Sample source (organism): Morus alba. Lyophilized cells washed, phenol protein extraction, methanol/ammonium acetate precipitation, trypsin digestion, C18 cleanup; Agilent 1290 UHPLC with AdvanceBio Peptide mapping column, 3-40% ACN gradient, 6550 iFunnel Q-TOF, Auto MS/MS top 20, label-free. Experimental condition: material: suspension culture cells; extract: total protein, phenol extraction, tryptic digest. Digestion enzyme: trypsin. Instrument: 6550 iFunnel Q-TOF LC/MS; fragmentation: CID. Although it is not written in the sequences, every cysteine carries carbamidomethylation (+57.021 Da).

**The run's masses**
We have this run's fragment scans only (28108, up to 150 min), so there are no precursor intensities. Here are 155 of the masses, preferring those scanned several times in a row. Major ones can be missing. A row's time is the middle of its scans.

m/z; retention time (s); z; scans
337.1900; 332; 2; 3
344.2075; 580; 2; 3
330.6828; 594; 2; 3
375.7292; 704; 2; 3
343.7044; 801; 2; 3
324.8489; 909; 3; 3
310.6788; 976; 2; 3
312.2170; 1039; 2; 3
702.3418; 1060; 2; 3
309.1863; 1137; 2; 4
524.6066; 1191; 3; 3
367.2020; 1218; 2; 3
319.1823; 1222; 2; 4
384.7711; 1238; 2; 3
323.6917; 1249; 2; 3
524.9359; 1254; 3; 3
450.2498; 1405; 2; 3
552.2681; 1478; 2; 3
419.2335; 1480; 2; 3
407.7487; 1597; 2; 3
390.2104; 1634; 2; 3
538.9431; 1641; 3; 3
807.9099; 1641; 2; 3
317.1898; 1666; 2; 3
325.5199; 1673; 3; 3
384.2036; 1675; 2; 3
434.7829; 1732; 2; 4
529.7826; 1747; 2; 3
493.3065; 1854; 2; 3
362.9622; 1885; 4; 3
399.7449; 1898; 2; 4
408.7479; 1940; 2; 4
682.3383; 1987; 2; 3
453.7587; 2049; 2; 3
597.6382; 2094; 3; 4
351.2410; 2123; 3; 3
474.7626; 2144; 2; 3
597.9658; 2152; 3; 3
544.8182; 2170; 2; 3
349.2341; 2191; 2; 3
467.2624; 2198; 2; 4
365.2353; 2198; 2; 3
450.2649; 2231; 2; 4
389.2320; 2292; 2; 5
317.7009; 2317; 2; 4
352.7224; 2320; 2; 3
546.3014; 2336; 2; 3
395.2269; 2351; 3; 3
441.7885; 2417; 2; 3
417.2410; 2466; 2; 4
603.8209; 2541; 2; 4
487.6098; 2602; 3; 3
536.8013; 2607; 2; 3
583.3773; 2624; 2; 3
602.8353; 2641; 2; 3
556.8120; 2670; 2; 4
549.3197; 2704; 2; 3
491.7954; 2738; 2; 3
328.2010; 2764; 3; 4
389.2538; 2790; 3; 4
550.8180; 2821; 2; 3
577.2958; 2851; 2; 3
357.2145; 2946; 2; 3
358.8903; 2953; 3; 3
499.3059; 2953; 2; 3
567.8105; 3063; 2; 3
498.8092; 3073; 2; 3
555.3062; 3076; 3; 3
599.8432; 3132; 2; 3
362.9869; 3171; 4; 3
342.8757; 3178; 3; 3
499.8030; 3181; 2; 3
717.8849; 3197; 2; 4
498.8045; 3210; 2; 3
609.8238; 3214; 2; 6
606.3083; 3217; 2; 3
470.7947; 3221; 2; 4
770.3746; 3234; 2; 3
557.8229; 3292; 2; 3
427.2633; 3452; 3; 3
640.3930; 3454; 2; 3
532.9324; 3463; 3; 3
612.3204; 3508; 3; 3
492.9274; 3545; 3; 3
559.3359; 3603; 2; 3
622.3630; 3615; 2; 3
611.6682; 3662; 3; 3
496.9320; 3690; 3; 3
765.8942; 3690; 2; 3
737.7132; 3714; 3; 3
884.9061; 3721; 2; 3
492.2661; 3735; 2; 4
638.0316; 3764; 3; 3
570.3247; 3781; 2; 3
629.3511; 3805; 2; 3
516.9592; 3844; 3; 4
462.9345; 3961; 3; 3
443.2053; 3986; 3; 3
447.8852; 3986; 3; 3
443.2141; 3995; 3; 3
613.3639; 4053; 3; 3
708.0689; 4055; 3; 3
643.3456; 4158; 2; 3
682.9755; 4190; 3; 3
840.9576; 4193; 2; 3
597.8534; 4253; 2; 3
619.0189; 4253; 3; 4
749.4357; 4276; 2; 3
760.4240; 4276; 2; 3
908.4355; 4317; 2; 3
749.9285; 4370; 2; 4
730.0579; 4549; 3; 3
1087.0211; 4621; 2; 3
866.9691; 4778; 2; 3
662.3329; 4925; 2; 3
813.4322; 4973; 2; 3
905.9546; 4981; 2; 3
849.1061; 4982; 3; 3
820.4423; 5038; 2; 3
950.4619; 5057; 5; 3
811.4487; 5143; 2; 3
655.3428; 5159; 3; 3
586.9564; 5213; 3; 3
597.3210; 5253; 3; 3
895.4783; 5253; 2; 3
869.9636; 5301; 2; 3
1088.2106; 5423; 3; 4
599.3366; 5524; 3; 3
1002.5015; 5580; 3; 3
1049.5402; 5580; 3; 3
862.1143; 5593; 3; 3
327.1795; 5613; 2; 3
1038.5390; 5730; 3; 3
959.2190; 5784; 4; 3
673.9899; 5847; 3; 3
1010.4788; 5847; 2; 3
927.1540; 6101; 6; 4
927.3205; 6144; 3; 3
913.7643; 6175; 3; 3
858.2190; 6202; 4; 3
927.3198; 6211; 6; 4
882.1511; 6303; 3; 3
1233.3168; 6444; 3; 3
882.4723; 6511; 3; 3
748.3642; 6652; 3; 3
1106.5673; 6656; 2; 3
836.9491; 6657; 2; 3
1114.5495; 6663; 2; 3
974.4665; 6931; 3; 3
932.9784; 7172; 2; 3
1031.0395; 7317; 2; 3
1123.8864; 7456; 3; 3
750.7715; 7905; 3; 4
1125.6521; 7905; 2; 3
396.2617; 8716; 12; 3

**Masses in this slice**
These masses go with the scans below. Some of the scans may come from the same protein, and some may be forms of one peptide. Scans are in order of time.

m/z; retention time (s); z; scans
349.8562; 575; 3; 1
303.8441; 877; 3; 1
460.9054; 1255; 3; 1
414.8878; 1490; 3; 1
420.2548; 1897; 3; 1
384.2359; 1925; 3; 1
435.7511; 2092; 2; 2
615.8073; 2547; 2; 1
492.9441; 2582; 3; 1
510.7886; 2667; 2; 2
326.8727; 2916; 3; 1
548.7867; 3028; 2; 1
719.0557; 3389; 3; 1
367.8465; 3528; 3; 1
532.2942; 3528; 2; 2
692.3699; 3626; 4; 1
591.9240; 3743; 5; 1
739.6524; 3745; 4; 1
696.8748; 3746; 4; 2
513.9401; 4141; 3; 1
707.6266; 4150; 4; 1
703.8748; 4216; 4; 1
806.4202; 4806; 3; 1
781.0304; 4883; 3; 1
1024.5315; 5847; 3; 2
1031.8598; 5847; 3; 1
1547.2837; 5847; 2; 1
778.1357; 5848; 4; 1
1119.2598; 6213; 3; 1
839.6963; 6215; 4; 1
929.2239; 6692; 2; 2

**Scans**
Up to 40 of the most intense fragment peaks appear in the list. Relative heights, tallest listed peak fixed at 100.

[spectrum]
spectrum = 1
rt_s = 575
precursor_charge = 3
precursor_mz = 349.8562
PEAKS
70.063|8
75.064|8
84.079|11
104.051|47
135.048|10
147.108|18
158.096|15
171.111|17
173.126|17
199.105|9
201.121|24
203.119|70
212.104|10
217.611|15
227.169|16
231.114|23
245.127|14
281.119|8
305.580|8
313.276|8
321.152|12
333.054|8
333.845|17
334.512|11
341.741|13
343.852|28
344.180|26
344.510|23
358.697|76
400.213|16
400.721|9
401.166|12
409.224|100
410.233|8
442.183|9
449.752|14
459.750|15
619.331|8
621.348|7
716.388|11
What each peak is: none made
First choice: not identified

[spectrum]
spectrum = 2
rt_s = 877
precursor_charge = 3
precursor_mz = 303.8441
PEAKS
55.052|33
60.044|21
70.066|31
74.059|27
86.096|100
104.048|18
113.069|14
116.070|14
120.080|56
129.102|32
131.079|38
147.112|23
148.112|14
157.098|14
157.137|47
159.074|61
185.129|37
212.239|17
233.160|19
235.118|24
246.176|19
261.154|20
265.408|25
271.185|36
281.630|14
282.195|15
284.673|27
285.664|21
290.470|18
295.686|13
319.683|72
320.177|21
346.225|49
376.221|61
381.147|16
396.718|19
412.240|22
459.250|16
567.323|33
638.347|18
What each peak is: 147.112 = y1 +K, 74.059 = y1(2+), 567.323 = y5, 638.347 = y6 +A, 319.683 = y6(2+), 376.221 = y7(2+) +L, 159.074 = b2 +SA, 129.102 = y1-H2O, 60.044 = a1, 131.079 = a2, 70.066 = P immonium, 86.096 = L/I immonium
First choice: SALAPHVSK (0.90)

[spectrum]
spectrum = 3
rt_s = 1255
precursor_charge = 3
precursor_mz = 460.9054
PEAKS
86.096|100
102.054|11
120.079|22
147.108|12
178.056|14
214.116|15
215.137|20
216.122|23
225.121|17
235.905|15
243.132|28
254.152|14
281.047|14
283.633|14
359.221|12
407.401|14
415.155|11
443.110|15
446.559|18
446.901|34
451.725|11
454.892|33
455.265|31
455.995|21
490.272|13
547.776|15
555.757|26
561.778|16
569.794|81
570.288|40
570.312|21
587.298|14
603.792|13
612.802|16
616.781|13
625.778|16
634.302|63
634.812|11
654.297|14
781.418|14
What each peak is: none made
First choice: unknown

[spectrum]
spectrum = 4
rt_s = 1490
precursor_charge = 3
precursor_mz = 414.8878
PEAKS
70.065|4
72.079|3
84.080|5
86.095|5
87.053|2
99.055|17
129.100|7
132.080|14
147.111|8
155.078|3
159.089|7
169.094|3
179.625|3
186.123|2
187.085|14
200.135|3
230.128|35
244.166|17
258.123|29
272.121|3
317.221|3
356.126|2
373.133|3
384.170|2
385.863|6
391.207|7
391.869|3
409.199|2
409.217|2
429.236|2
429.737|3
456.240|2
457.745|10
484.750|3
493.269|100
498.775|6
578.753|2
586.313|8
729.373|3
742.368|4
What each peak is: 147.111 = y1 +K, 244.166 = y2 +P, 729.373 = y6, 429.236 = y7(2+) +K, 457.745 = y8(2+) +G, 493.269 = y9(2+) +A, 586.313 = y10(2+) +W, 391.207 = y10(3+), 258.123 = b2 +AW, 129.100 = y1-H2O, 484.750 = y9-NH3(2+), 230.128 = a2, 409.217 = precursor-NH3(3+), 186.123 = int. GK, 373.133 = int. EEN, 70.065 = P immonium, 84.080 = K-NH3 immonium, 86.095 = L/I immonium, 159.089 = W immonium
First choice: AWAGKEENIPK (0.99)

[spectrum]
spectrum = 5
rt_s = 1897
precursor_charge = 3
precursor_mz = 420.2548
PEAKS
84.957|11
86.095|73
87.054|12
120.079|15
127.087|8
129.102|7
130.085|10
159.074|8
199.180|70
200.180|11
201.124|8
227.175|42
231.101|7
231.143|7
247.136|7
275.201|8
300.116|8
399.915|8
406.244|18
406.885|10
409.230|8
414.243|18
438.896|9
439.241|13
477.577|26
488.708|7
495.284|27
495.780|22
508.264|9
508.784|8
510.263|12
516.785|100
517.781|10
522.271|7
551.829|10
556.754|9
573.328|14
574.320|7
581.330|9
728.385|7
What each peak is: none made
First choice: no peptide assigned

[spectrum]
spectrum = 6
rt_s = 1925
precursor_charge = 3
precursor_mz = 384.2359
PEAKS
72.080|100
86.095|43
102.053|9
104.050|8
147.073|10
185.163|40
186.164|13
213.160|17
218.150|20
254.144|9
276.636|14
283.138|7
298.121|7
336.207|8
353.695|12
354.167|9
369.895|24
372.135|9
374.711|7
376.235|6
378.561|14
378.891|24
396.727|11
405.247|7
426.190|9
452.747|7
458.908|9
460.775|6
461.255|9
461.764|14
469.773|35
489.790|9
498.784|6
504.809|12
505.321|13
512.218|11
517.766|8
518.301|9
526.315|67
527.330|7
What each peak is: none made
First choice: no confident match

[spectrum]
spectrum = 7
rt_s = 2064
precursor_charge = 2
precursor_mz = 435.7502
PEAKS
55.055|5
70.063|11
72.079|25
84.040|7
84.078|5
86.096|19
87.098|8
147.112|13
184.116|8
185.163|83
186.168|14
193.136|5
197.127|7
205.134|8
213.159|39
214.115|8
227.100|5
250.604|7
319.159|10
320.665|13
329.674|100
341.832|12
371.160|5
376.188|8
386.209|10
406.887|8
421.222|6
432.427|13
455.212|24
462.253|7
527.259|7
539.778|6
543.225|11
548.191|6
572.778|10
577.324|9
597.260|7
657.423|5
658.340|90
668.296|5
What each peak is: none made
First choice: no confident match

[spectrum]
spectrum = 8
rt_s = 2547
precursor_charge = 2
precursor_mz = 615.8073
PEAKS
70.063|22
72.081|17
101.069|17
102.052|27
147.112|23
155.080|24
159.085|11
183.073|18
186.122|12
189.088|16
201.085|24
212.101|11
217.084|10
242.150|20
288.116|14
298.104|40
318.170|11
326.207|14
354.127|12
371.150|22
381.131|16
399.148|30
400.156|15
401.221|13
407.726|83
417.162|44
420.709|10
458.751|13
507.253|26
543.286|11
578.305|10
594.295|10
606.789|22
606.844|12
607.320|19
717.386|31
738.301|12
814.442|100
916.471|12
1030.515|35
What each peak is: 147.112 = y1 +K, 507.253 = y4 +SSW, 717.386 = y6 +PL, 814.442 = y7 +P, 407.726 = y7(2+), 1030.515 = y9 +DT, 201.085 = b2 +EA, 417.162 = b4 +DT, 183.073 = b2-H2O, 298.104 = b3-H2O, 399.148 = b4-H2O, 288.116 = a3, 606.789 = precursor-H2O(2+), 70.063 = P immonium
First choice: EADTPPLSSWK (0.99)

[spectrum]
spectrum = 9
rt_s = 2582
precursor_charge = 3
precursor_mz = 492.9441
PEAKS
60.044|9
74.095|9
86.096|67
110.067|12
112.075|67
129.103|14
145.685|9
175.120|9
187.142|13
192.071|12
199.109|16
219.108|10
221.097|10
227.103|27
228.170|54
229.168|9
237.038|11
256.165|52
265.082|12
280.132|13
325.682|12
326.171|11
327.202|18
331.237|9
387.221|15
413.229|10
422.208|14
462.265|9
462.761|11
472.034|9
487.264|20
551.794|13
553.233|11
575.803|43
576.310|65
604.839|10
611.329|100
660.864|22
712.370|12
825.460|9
What each peak is: 175.120 = y1 +R, 712.370 = y6, 825.460 = y7 +I, 413.229 = y7(2+), 462.761 = y8(2+) +V, 575.803 = y10(2+) +PE, 611.329 = y11(2+) +A, 660.864 = y12(2+) +V, 256.165 = b2 +K(fo)V, 327.202 = b3 +A, 551.794 = b10(2+), 129.103 = a1, 228.170 = a2, 487.264 = precursor-NH3(3+), 199.109 = int. PE-CO, 227.103 = int. PE, 326.171 = int. PEV, 86.096 = L/I immonium
First choice: K(fo)VAPEVIAEHTVR (0.85) / (fo)-KVAPEVIAEHTVR (0.05)
The doubt is over which residue is modified.

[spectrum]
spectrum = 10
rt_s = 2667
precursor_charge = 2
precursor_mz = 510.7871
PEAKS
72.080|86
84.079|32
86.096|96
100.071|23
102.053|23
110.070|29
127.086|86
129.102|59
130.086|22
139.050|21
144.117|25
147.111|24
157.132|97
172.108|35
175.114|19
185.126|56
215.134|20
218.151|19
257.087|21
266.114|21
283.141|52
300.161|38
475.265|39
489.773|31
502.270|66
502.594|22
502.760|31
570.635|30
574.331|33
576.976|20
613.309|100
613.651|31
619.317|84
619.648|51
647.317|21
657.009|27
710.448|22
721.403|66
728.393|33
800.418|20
What each peak is: 147.111 = y1 +K, 218.151 = y2 +A, 475.265 = y4 +AW, 574.331 = y5 +V, 721.403 = y6 +F, 300.161 = b2 +K(carb)Q, 129.102 = y1-H2O, 130.086 = y1-NH3, 283.141 = b2-NH3, 502.270 = precursor-NH3(2+), 72.080 = V immonium, 84.079 = K-NH3 immonium
First choice: K(carb)QFVAWAK (0.90)

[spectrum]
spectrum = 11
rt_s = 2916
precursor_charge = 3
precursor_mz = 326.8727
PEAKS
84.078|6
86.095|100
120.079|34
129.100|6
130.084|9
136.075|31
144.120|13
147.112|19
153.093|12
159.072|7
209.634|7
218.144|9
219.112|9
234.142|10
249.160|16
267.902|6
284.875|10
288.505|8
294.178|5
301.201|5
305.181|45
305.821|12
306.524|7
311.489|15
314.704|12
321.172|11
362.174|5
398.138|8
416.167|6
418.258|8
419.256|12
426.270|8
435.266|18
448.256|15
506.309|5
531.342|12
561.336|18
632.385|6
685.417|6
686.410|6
What each peak is: 147.112 = y1 +K, 218.144 = y2 +A, 305.181 = y3 +S, 153.093 = y3(2+), 418.258 = y4 +L, 209.634 = y4(2+), 531.342 = y5 +L, 448.256 = b3 +YIK(carb), 561.336 = b4 +L, 129.100 = y1-H2O, 130.084 = y1-NH3, 685.417 = y6-NH3, 249.160 = a2, 86.095 = L/I immonium, 136.075 = Y immonium
First choice: YIK(carb)LLSAK (0.50) / (carb)-YIKLLSAK (0.35) / something unlisted (0.15)
The doubt is over which residue is modified.

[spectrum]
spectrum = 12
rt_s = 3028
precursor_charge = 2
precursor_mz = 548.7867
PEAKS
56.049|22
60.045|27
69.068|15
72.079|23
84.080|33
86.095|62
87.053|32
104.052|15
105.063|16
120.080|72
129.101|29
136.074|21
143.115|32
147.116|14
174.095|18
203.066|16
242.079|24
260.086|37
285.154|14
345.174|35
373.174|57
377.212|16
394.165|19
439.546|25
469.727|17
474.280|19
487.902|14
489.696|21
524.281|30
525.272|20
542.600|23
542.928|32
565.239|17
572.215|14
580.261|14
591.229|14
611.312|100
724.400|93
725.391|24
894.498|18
What each peak is: 377.212 = y3 +TTR, 524.281 = y4 +F, 611.312 = y5 +S, 724.400 = y6 +I, 894.498 = y8 +GI, 203.066 = b2 +DS, 260.086 = b3 +G, 373.174 = b4 +I, 242.079 = b3-H2O, 345.174 = a4, 60.045 = S immonium, 86.095 = L/I immonium, 120.080 = F immonium
First choice: DSGIISFTTR (0.99)

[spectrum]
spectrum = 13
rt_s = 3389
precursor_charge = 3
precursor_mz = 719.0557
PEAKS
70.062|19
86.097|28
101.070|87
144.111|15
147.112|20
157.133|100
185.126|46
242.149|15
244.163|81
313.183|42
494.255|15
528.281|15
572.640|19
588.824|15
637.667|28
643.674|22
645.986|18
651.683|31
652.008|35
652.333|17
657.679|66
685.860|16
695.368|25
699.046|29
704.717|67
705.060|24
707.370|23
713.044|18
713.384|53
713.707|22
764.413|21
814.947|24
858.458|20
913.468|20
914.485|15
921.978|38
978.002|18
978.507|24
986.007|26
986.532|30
What each peak is: 147.112 = y1 +K, 244.163 = y2 +P, 914.485 = y8, 707.370 = y12(2+), 921.978 = y16(2+), 986.007 = y17(2+) +Q, 695.368 = y18(3+) +L, 185.126 = b2 +AL, 313.183 = b3 +Q, 913.468 = y16-NH3(2+), 157.133 = a2, 713.044 = precursor-H2O(3+), 242.149 = int. LQ, 86.097 = L/I immonium, 101.070 = Q immonium
First choice: ALQQSTLK(carb)AWAGKEENIPK (0.35) / something unlisted (0.65)

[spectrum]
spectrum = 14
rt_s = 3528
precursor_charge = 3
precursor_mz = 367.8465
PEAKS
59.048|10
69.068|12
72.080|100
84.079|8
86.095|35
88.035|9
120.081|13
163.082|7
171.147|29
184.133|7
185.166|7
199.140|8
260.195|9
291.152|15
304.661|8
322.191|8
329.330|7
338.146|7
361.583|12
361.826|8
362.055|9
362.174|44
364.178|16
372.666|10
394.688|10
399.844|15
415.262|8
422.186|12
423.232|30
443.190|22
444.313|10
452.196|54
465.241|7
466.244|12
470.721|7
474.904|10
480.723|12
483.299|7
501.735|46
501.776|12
What each peak is: 322.191 = y2 +FR, 423.232 = y3 +T, 338.146 = y5(2+) +VD(ca), 394.688 = y6(2+) +I, 452.196 = y7(2+) +D, 501.735 = y8(2+) +V, 443.190 = y7-H2O(2+), 171.147 = a2, 362.174 = precursor-NH3(3+), 72.080 = V immonium, 86.095 = L/I immonium, 120.081 = F immonium
First choice: VVDIVDTFR, carrying a calcium ion in place of two protons (+37.947 Da) at an undetermined site (0.90)

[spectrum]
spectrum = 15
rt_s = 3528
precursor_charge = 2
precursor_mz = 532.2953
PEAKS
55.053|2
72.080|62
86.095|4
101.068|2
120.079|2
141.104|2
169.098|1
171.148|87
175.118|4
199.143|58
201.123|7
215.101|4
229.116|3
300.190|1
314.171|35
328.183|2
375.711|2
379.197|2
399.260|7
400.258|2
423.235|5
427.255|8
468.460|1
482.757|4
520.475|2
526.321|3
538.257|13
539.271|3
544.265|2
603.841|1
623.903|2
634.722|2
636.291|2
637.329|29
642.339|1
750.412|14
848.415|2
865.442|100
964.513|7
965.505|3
Against scan 14, this peptide measures about 37.94 Da lighter. The peaks in common include that scan's y3. Shifted by that mass, divided by the ion's charge: that scan's y6(2+) to 375.711, y8(2+) to 482.757.
What each peak is: 175.118 = y1 +R, 423.235 = y3 +TF, 538.257 = y4 +D, 637.329 = y5 +V, 750.412 = y6 +I, 375.711 = y6(2+), 865.442 = y7 +D, 964.513 = y8 +V, 482.757 = y8(2+), 199.143 = b2 +VV, 314.171 = b3 +D, 427.255 = b4 +I, 526.321 = b5 +V, 848.415 = y7-NH3, 171.148 = a2, 399.260 = a4, 201.123 = int. DI-CO, 215.101 = int. VD, 229.116 = int. DI, 72.080 = V immonium, 86.095 = L/I immonium, 120.079 = F immonium
First choice: VVDIVDTFR (0.99)

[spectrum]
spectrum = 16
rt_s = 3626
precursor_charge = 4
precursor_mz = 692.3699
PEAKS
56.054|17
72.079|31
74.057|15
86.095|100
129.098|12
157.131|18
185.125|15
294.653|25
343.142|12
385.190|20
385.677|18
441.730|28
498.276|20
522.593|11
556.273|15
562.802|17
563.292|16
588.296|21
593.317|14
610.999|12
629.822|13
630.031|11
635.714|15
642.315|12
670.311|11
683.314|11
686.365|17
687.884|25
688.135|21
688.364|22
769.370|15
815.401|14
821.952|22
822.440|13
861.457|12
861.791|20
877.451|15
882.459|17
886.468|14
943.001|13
What each peak is: 588.296 = y6, 294.653 = y6(2+), 629.822 = y12(2+), 686.365 = y13(2+) +L, 821.952 = y16(2+) +GTL, 886.468 = y17(2+) +E, 943.001 = y18(2+) +L, 861.457 = y24(3+), 185.125 = b2 +AL, 670.311 = b6, 769.370 = b7 +V, 385.190 = b7(2+), 882.459 = b8 +L, 441.730 = b8(2+), 498.276 = b9(2+) +L, 562.802 = b10(2+) +E, 877.451 = y17-H2O(2+), 157.131 = a2, 343.142 = int. PNM, 72.079 = V immonium, 86.095 = L/I immonium, 861.791 = y24(3+)+i
First choice: ALND(-h2o)HHVLLEGTLLKPNMVTPGSEAK (0.35) / something unlisted (0.65)

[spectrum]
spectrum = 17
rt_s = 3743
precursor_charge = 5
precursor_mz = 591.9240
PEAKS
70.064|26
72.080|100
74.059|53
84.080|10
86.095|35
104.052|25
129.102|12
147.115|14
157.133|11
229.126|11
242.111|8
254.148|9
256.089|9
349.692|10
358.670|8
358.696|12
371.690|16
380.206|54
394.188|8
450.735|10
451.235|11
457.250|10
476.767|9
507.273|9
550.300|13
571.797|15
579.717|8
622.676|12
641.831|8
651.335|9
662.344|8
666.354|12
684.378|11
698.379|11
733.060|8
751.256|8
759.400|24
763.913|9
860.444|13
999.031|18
What each peak is: 147.115 = y1 +K, 74.059 = y1(2+), 662.344 = y6, 759.400 = y7 +P, 380.206 = y7(2+), 860.444 = y8 +T, 651.335 = y12(2+), 394.188 = b7(2+), 450.735 = b8(2+) +L, 507.273 = b9(2+) +L, 571.797 = b10(2+) +E, 763.913 = b14(2+), 622.676 = b17(3+) +KPN, 999.031 = b18(2+) +M, 666.354 = b18(3+), 733.060 = b20(3+) +VT, 129.102 = y1-H2O, 371.690 = y7-NH3(2+), 641.831 = b12-H2O(2+), 698.379 = b13-H2O(2+), 157.133 = a2, 242.111 = int. PGS, 70.064 = P immonium, 72.080 = V immonium, 84.080 = K-NH3 immonium, 86.095 = L/I immonium, 104.052 = M immonium
First choice: ALNDHHVLLEGTLLKPNMVTPGSEAK(carb)K (0.35) / something unlisted (0.65)

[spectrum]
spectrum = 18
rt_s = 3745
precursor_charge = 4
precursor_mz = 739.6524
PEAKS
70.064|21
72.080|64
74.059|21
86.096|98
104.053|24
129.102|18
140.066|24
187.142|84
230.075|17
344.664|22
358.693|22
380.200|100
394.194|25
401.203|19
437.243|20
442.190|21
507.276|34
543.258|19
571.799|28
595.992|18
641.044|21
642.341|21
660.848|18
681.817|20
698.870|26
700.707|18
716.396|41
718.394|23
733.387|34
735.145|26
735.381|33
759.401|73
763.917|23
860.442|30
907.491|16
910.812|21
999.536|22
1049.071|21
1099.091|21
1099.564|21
What each peak is: 74.059 = y1(2+) +K, 759.401 = y7, 380.200 = y7(2+), 860.442 = y8 +T, 907.491 = y17(2+), 344.664 = b6(2+), 394.194 = b7(2+) +V, 507.276 = b9(2+) +LL, 571.799 = b10(2+) +E, 763.917 = b14(2+), 1099.091 = b20(2+), 129.102 = y1-H2O, 698.870 = b13-NH3(2+), 735.145 = precursor-H2O(4+), 735.381 = precursor-NH3(4+), 230.075 = int. ND, 401.203 = int. LEGT, 442.190 = int. PGSEA, 543.258 = int. PNMVT, 70.064 = P immonium, 72.080 = V immonium, 86.096 = L/I immonium, 104.053 = M immonium
First choice: ALNDHHVLLEGTLLKPNMVTPGSEAK(carb)K (0.30) / ALNDHHVLLEGTLLKPNMVTPGSEAKK(carb) (0.05) / something unlisted (0.65)
The doubt is over which residue is modified.

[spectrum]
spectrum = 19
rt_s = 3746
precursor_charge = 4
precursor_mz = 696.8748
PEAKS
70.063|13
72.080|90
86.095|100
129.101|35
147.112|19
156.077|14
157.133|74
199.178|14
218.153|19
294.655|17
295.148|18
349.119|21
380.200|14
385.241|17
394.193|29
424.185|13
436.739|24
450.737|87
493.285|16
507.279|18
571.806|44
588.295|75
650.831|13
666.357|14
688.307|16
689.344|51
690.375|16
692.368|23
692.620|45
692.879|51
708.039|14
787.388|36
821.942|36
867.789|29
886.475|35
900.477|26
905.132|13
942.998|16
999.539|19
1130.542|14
What each peak is: 147.112 = y1 +K, 218.153 = y2 +A, 588.295 = y6, 294.655 = y6(2+), 689.344 = y7 +T, 1130.542 = y11, 821.942 = y16(2+), 886.475 = y17(2+) +E, 942.998 = y18(2+) +L, 999.539 = y19(2+) +L, 905.132 = y25(3+), 688.307 = b6, 787.388 = b7 +V, 394.193 = b7(2+), 900.477 = b8 +L, 450.737 = b8(2+), 507.279 = b9(2+) +L, 571.806 = b10(2+) +E, 650.831 = b12(2+) +GT, 666.357 = b18(3+), 129.101 = y1-H2O, 157.133 = a2, 692.368 = precursor-H2O(4+), 692.620 = precursor-NH3(4+), 385.241 = int. GTLL, 70.063 = P immonium, 72.080 = V immonium, 86.095 = L/I immonium
First choice: ALNDHHVLLEGTLLKPNMVTPGSEAK (0.99)

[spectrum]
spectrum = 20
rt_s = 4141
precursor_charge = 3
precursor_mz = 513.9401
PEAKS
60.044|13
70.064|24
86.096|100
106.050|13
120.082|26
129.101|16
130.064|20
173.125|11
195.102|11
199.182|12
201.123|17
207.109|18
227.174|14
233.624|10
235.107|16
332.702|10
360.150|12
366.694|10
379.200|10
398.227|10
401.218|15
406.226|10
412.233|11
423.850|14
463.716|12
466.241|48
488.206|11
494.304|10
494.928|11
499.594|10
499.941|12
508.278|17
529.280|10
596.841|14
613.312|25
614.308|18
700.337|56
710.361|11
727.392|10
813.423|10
What each peak is: 466.241 = y4, 233.624 = y4(2+), 613.312 = y5 +F, 700.337 = y6 +S, 813.423 = y7 +L, 727.392 = b6, 710.361 = b6-NH3, 412.233 = b7-NH3(2+), 529.280 = b9-NH3(2+), 201.123 = int. SL, 235.107 = int. SF, 60.044 = S immonium, 70.064 = P immonium, 86.096 = L/I immonium, 120.082 = F immonium
First choice: GK(carb)KPWSLSFSFGR (0.25) / GKK(carb)PWSLSFSFGR (0.15) / something unlisted (0.60)
The doubt is over which residue is modified.

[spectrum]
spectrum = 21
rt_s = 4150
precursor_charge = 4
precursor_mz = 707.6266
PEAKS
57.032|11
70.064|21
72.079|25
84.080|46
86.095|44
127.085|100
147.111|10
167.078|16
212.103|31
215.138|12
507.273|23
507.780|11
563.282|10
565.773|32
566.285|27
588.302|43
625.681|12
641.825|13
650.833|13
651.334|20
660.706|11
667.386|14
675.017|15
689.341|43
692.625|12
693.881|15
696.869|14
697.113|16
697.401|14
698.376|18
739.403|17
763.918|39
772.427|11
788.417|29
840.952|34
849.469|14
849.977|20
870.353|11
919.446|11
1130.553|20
What each peak is: 147.111 = y1 +K, 588.302 = y6, 689.341 = y7 +T, 788.417 = y8 +V, 919.446 = y9 +M, 1130.553 = y11 +PN, 565.773 = y11(2+), 651.334 = y12(2+) +K(carb), 507.273 = b9(2+), 650.833 = b12(2+) +EGT, 763.918 = b14(2+) +LL, 849.469 = b15(2+) +K(carb), 563.282 = b10-NH3(2+), 641.825 = b12-H2O(2+), 698.376 = b13-H2O(2+), 840.952 = b15-NH3(2+), 212.103 = int. PN, 215.138 = int. TL, 70.064 = P immonium, 72.079 = V immonium, 84.080 = K-NH3 immonium, 86.095 = L/I immonium, 849.977 = b15(2+)+i
First choice: ALNDHHVLLEGTLLK(carb)PNMVTPGSEAK (0.40) / something unlisted (0.60)

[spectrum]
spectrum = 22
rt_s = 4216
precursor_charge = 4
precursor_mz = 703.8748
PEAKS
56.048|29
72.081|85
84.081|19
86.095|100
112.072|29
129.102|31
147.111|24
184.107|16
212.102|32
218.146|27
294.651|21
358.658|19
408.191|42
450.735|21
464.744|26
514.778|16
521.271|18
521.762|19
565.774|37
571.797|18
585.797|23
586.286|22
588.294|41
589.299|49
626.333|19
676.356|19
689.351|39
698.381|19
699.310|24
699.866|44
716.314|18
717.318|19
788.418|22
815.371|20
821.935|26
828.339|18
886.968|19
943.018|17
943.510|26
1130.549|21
What each peak is: 147.111 = y1 +K, 218.146 = y2 +A, 588.294 = y6, 294.651 = y6(2+), 689.351 = y7 +T, 788.418 = y8 +V, 1130.549 = y11 +PNM, 565.774 = y11(2+), 821.935 = y16(2+), 943.018 = y18(2+) +LE, 716.314 = b6, 358.658 = b6(2+), 815.371 = b7 +V, 408.191 = b7(2+), 464.744 = b8(2+) +L, 521.271 = b9(2+) +L, 585.797 = b10(2+) +E, 129.102 = y1-H2O, 184.107 = int. PN-CO, 212.102 = int. PN, 72.081 = V immonium, 84.081 = K-NH3 immonium, 86.095 = L/I immonium
First choice: (fo)-ALNDHHVLLEGTLLKPNMVTPGSEAK (0.35) / something unlisted (0.65)

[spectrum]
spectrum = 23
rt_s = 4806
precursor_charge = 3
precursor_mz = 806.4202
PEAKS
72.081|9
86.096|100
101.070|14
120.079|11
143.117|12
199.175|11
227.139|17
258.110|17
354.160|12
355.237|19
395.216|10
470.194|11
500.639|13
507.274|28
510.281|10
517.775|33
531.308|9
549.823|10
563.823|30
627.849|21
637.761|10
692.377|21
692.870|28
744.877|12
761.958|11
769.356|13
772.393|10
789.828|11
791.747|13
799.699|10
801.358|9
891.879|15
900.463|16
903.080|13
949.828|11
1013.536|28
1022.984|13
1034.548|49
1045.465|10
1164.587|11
What each peak is: none made
First choice: unknown

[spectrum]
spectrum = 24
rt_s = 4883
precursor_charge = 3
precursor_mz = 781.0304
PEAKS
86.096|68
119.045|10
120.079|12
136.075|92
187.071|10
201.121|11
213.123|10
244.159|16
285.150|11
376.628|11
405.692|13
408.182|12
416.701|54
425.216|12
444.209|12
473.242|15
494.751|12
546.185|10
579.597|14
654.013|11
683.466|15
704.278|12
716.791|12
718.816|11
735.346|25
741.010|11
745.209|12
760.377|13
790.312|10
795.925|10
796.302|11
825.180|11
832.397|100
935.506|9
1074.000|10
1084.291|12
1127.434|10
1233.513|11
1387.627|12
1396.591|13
What each peak is: 425.216 = y3 +YSR, 735.346 = y5 +YF, 832.397 = y6 +P, 416.701 = y6(2+), 473.242 = y7(2+) +L, 444.209 = b5, 1233.513 = b12, 1396.591 = b13 +Y, 408.182 = y3-NH3, 187.071 = int. EG, 86.096 = L/I immonium, 120.079 = F immonium, 136.075 = Y immonium
First choice: ASEGVGPVEEYDYLPYFYSR (0.90)

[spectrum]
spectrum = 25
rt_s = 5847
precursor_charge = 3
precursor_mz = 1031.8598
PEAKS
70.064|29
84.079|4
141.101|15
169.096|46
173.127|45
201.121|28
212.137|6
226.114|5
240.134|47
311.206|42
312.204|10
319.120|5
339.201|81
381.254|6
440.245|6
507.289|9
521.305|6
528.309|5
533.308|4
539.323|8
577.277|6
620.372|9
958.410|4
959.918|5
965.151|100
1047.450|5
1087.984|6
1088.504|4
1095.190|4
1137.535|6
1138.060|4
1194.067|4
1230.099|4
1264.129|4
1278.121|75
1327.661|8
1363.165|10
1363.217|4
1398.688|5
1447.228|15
What each peak is: 577.277 = y5, 1087.984 = y20(2+), 1137.535 = y21(2+) +V, 1194.067 = y22(2+) +I, 1278.121 = y24(2+) +PA, 1327.661 = y25(2+) +V, 1363.165 = y26(2+) +A, 1398.688 = y27(2+) +A, 1447.228 = y28(2+) +P, 965.151 = y28(3+), 201.121 = b2 +TV, 440.245 = b5 +PAA, 539.323 = b6 +V, 521.305 = b6-H2O, 173.127 = a2, 240.134 = int. PAA, 339.201 = int. VPAA, 507.289 = int. PAAVPA, 70.064 = P immonium
First choice: TVPAAVPAIVFLSGGQSEEEATLNLNAMNK, carrying a sodium ion in place of a proton (+21.982 Da) at an undetermined site (0.40) / something unlisted (0.60)

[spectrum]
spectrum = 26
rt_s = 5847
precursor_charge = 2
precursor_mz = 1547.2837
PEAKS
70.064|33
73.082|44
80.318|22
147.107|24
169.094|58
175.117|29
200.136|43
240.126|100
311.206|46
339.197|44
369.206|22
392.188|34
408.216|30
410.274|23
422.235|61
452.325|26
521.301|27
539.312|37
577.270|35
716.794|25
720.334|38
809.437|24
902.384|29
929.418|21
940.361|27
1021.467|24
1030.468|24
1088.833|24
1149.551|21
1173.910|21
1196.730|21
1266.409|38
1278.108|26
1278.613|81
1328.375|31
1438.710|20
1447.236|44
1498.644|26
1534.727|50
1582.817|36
What each peak is: 392.188 = y3 +MNK, 577.270 = y5 +NA, 1278.108 = y24(2+), 369.206 = b4, 539.312 = b6 +AV, 422.235 = b5-H2O, 521.301 = b6-H2O, 339.197 = int. VPAA, 70.064 = P immonium
First choice: TVPAAVPAIVFLSGGQSEEEATLNLNAMNK with a sodium ion in place of a proton (+21.982 Da) (unlocalised) (0.40) / something unlisted (0.60)

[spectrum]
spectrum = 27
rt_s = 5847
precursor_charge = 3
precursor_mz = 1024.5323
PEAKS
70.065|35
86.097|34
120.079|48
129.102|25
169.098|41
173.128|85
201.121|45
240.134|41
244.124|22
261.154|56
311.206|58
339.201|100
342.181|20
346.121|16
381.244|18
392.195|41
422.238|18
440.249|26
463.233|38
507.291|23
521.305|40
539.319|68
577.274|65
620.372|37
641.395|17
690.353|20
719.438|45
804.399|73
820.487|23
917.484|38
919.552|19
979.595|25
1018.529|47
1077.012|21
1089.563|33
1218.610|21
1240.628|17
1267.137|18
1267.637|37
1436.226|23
What each peak is: 261.154 = y2 +NK, 392.195 = y3 +M, 463.233 = y4 +A, 577.274 = y5 +N, 690.353 = y6 +L, 804.399 = y7 +N, 917.484 = y8 +L, 1018.529 = y9 +T, 1089.563 = y10 +A, 1218.610 = y11 +E, 1077.012 = y20(2+), 1267.137 = y24(2+), 1436.226 = y28(2+), 201.121 = b2 +TV, 440.249 = b5 +PAA, 539.319 = b6 +V, 820.487 = b9 +PAI, 919.552 = b10 +V, 129.102 = y1-H2O, 422.238 = b5-H2O, 521.305 = b6-H2O, 173.128 = a2, 169.098 = int. PA, 240.134 = int. PAA, 339.201 = int. VPAA, 346.121 = int. SEE, 507.291 = int. PAAVPA, 641.395 = int. PAIVFL, 70.065 = P immonium, 86.097 = L/I immonium, 120.079 = F immonium, 1267.637 = y24(2+)+i
First choice: TVPAAVPAIVFLSGGQSEEEATLNLNAMNK (0.99)

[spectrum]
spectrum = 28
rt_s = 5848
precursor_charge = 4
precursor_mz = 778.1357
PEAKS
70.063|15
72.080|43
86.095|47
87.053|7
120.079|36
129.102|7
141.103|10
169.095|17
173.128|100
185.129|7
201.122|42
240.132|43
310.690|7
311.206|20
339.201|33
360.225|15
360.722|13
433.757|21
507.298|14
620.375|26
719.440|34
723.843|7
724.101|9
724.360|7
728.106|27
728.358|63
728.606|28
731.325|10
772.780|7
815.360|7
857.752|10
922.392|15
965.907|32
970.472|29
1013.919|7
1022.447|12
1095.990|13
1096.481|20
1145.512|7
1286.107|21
What each peak is: 922.392 = y17(2+), 965.907 = y18(2+) +S, 1022.447 = y19(2+) +L, 1095.990 = y20(2+) +F, 1145.512 = y21(2+) +V, 1286.107 = y24(2+) +PAI, 728.106 = y28(4+), 201.122 = b2 +TV, 129.102 = y1-H2O, 1013.919 = y19-NH3(2+), 173.128 = a2, 141.103 = int. PA-CO, 169.095 = int. PA, 185.129 = int. AI, 240.132 = int. PAA, 339.201 = int. VPAA, 360.225 = int. IVF, 70.063 = P immonium, 72.080 = V immonium, 86.095 = L/I immonium, 120.079 = F immonium, 728.358 = y28(4+)+i, 728.606 = y28(4+)+2i
First choice: TVPAAVPAIVFLSGGQSEEEATLNLNAMNK plus a calcium ion in place of two protons (+37.947 Da), site not determined (0.40) / something unlisted (0.60)

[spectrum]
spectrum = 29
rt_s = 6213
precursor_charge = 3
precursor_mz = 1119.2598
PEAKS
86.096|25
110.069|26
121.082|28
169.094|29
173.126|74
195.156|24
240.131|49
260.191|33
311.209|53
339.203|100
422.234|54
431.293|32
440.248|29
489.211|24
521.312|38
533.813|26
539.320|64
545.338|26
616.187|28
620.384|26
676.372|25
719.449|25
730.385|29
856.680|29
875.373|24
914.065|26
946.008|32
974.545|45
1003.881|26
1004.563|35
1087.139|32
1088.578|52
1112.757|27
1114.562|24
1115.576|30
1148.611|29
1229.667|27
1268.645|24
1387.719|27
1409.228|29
What each peak is: 431.293 = y3 +K(carb)LK, 545.338 = y4 +N, 676.372 = y5 +M, 974.545 = y8 +LNA, 1088.578 = y9 +N, 1268.645 = y23(2+), 1409.228 = y26(2+) +PAI, 440.248 = b5, 539.320 = b6 +V, 730.385 = y6-NH3, 422.234 = b5-H2O, 521.312 = b6-H2O, 173.126 = a2, 240.131 = int. PAA, 339.203 = int. VPAA, 86.096 = L/I immonium
First choice: TVPAAVPAIVFLSGGQSEEEATLNLNAMNK(carb)LK (0.30) / TVPAAVPAIVFLSGGQSEEEATLNLNAMNKLK(carb) (0.05) / something unlisted (0.65)
The doubt is over which residue is modified.

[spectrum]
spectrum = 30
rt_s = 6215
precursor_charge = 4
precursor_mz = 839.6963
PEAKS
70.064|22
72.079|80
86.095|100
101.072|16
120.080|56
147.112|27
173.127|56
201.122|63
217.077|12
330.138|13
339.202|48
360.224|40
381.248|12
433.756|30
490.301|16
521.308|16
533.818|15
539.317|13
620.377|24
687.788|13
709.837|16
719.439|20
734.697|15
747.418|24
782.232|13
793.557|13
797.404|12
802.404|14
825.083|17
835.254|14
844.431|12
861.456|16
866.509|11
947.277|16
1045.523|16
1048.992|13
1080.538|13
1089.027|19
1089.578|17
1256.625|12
What each peak is: none made
First choice: no reliable match

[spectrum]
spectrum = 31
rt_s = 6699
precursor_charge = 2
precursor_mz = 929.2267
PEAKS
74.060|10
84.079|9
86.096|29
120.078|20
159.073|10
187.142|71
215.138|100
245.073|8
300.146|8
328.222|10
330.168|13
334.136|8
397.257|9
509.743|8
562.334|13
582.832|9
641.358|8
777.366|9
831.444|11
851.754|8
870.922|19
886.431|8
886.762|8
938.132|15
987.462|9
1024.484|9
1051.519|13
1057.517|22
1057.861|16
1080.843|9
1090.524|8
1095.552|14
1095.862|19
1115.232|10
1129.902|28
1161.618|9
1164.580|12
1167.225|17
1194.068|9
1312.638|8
What each peak is: none made
First choice: no peptide assigned

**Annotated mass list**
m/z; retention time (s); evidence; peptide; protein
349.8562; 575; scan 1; unknown; -
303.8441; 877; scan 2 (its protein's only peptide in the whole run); SALAPHVSK; Uncharacterized protein (W9SHW3) (rests on one peptide)
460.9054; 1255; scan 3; unknown; -
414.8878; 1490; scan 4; AWAGKEENIPK; Fructose-bisphosphate aldolase (W9R450)
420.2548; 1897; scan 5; unknown; -
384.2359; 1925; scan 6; unknown; -
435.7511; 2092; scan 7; unknown; -
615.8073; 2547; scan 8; EADTPPLSSWK; NADP-dependent oxidoreductase domain-containing protein (W9RWG0)
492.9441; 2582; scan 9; K(fo)VAPEVIAEHTVR (site uncertain); Fructose-bisphosphate aldolase (W9R450)
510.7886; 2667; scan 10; K(carb)QFVAWAK; Translationally-controlled tumor protein homolog (W9RVE9)
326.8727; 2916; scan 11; YIK(carb)LLSAK (site uncertain); Translationally-controlled tumor protein homolog (W9RVE9)
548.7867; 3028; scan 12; DSGIISFTTR; KH domain-containing protein (W9QPS3)
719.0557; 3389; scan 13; ALQQSTLK(carb)AWAGKEENIPK (only a guess); Fructose-bisphosphate aldolase (W9R450), if the peptide is right
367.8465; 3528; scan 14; VVDIVDTFR and a calcium ion in place of two protons (+37.947 Da), position not fixed by the fragments; Translationally-controlled tumor protein homolog (W9RVE9)
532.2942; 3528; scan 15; VVDIVDTFR; Translationally-controlled tumor protein homolog (W9RVE9)
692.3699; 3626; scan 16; ALND(-h2o)HHVLLEGTLLKPNMVTPGSEAK (only a guess); Fructose-bisphosphate aldolase (W9R450), if the peptide is right
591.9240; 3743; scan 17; ALNDHHVLLEGTLLKPNMVTPGSEAK(carb)K (only a guess); Fructose-bisphosphate aldolase (W9R450), if the peptide is right
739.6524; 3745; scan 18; ALNDHHVLLEGTLLKPNMVTPGSEAK(carb)K (only a guess); Fructose-bisphosphate aldolase (W9R450), if the peptide is right
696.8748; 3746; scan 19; ALNDHHVLLEGTLLKPNMVTPGSEAK; Fructose-bisphosphate aldolase (W9R450)
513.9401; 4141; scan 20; GK(carb)KPWSLSFSFGR (only a guess); Fructose-bisphosphate aldolase (W9R450), if the peptide is right
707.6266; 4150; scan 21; ALNDHHVLLEGTLLK(carb)PNMVTPGSEAK (only a guess); Fructose-bisphosphate aldolase (W9R450), if the peptide is right
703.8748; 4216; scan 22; (fo)-ALNDHHVLLEGTLLKPNMVTPGSEAK (only a guess); Fructose-bisphosphate aldolase (W9R450), if the peptide is right
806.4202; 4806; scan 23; unknown; -
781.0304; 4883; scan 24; ASEGVGPVEEYDYLPYFYSR; monodehydroascorbate reductase (NADH) (W9QI51)
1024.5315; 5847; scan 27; TVPAAVPAIVFLSGGQSEEEATLNLNAMNK; Fructose-bisphosphate aldolase (W9R450)
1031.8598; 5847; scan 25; TVPAAVPAIVFLSGGQSEEEATLNLNAMNK plus a sodium ion in place of a proton (+21.982 Da), site not determined (only a guess); Fructose-bisphosphate aldolase (W9R450), if the peptide is right
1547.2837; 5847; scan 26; TVPAAVPAIVFLSGGQSEEEATLNLNAMNK with a sodium ion in place of a proton (+21.982 Da); the site is not settled (only a guess); Fructose-bisphosphate aldolase (W9R450), if the peptide is right
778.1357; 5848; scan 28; TVPAAVPAIVFLSGGQSEEEATLNLNAMNK and a calcium ion in place of two protons (+37.947 Da), position not fixed by the fragments (only a guess); Fructose-bisphosphate aldolase (W9R450), if the peptide is right
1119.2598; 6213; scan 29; TVPAAVPAIVFLSGGQSEEEATLNLNAMNK(carb)LK (only a guess); Fructose-bisphosphate aldolase (W9R450), if the peptide is right
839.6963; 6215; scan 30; unknown; -
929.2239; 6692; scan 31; unknown; -

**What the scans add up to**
- Scans 4, 9, 19 and 27: 4 peptides of Fructose-bisphosphate aldolase (L484_013807, W9R450, Morus notabilis). These scans cover residues 211-249, 254-283 and 307-317 of its 358 residues. Scans 13, 16, 17, 18, 20, 21, 22, 25, 26, 28 and 29 may belong here too.
- Scans 10, 11, 14 and 15: 3 peptides of Translationally-controlled tumor protein homolog (L484_023512, W9RVE9, Morus notabilis). These scans cover residues 67-75, 85-92 and 94-101 of its 168 residues.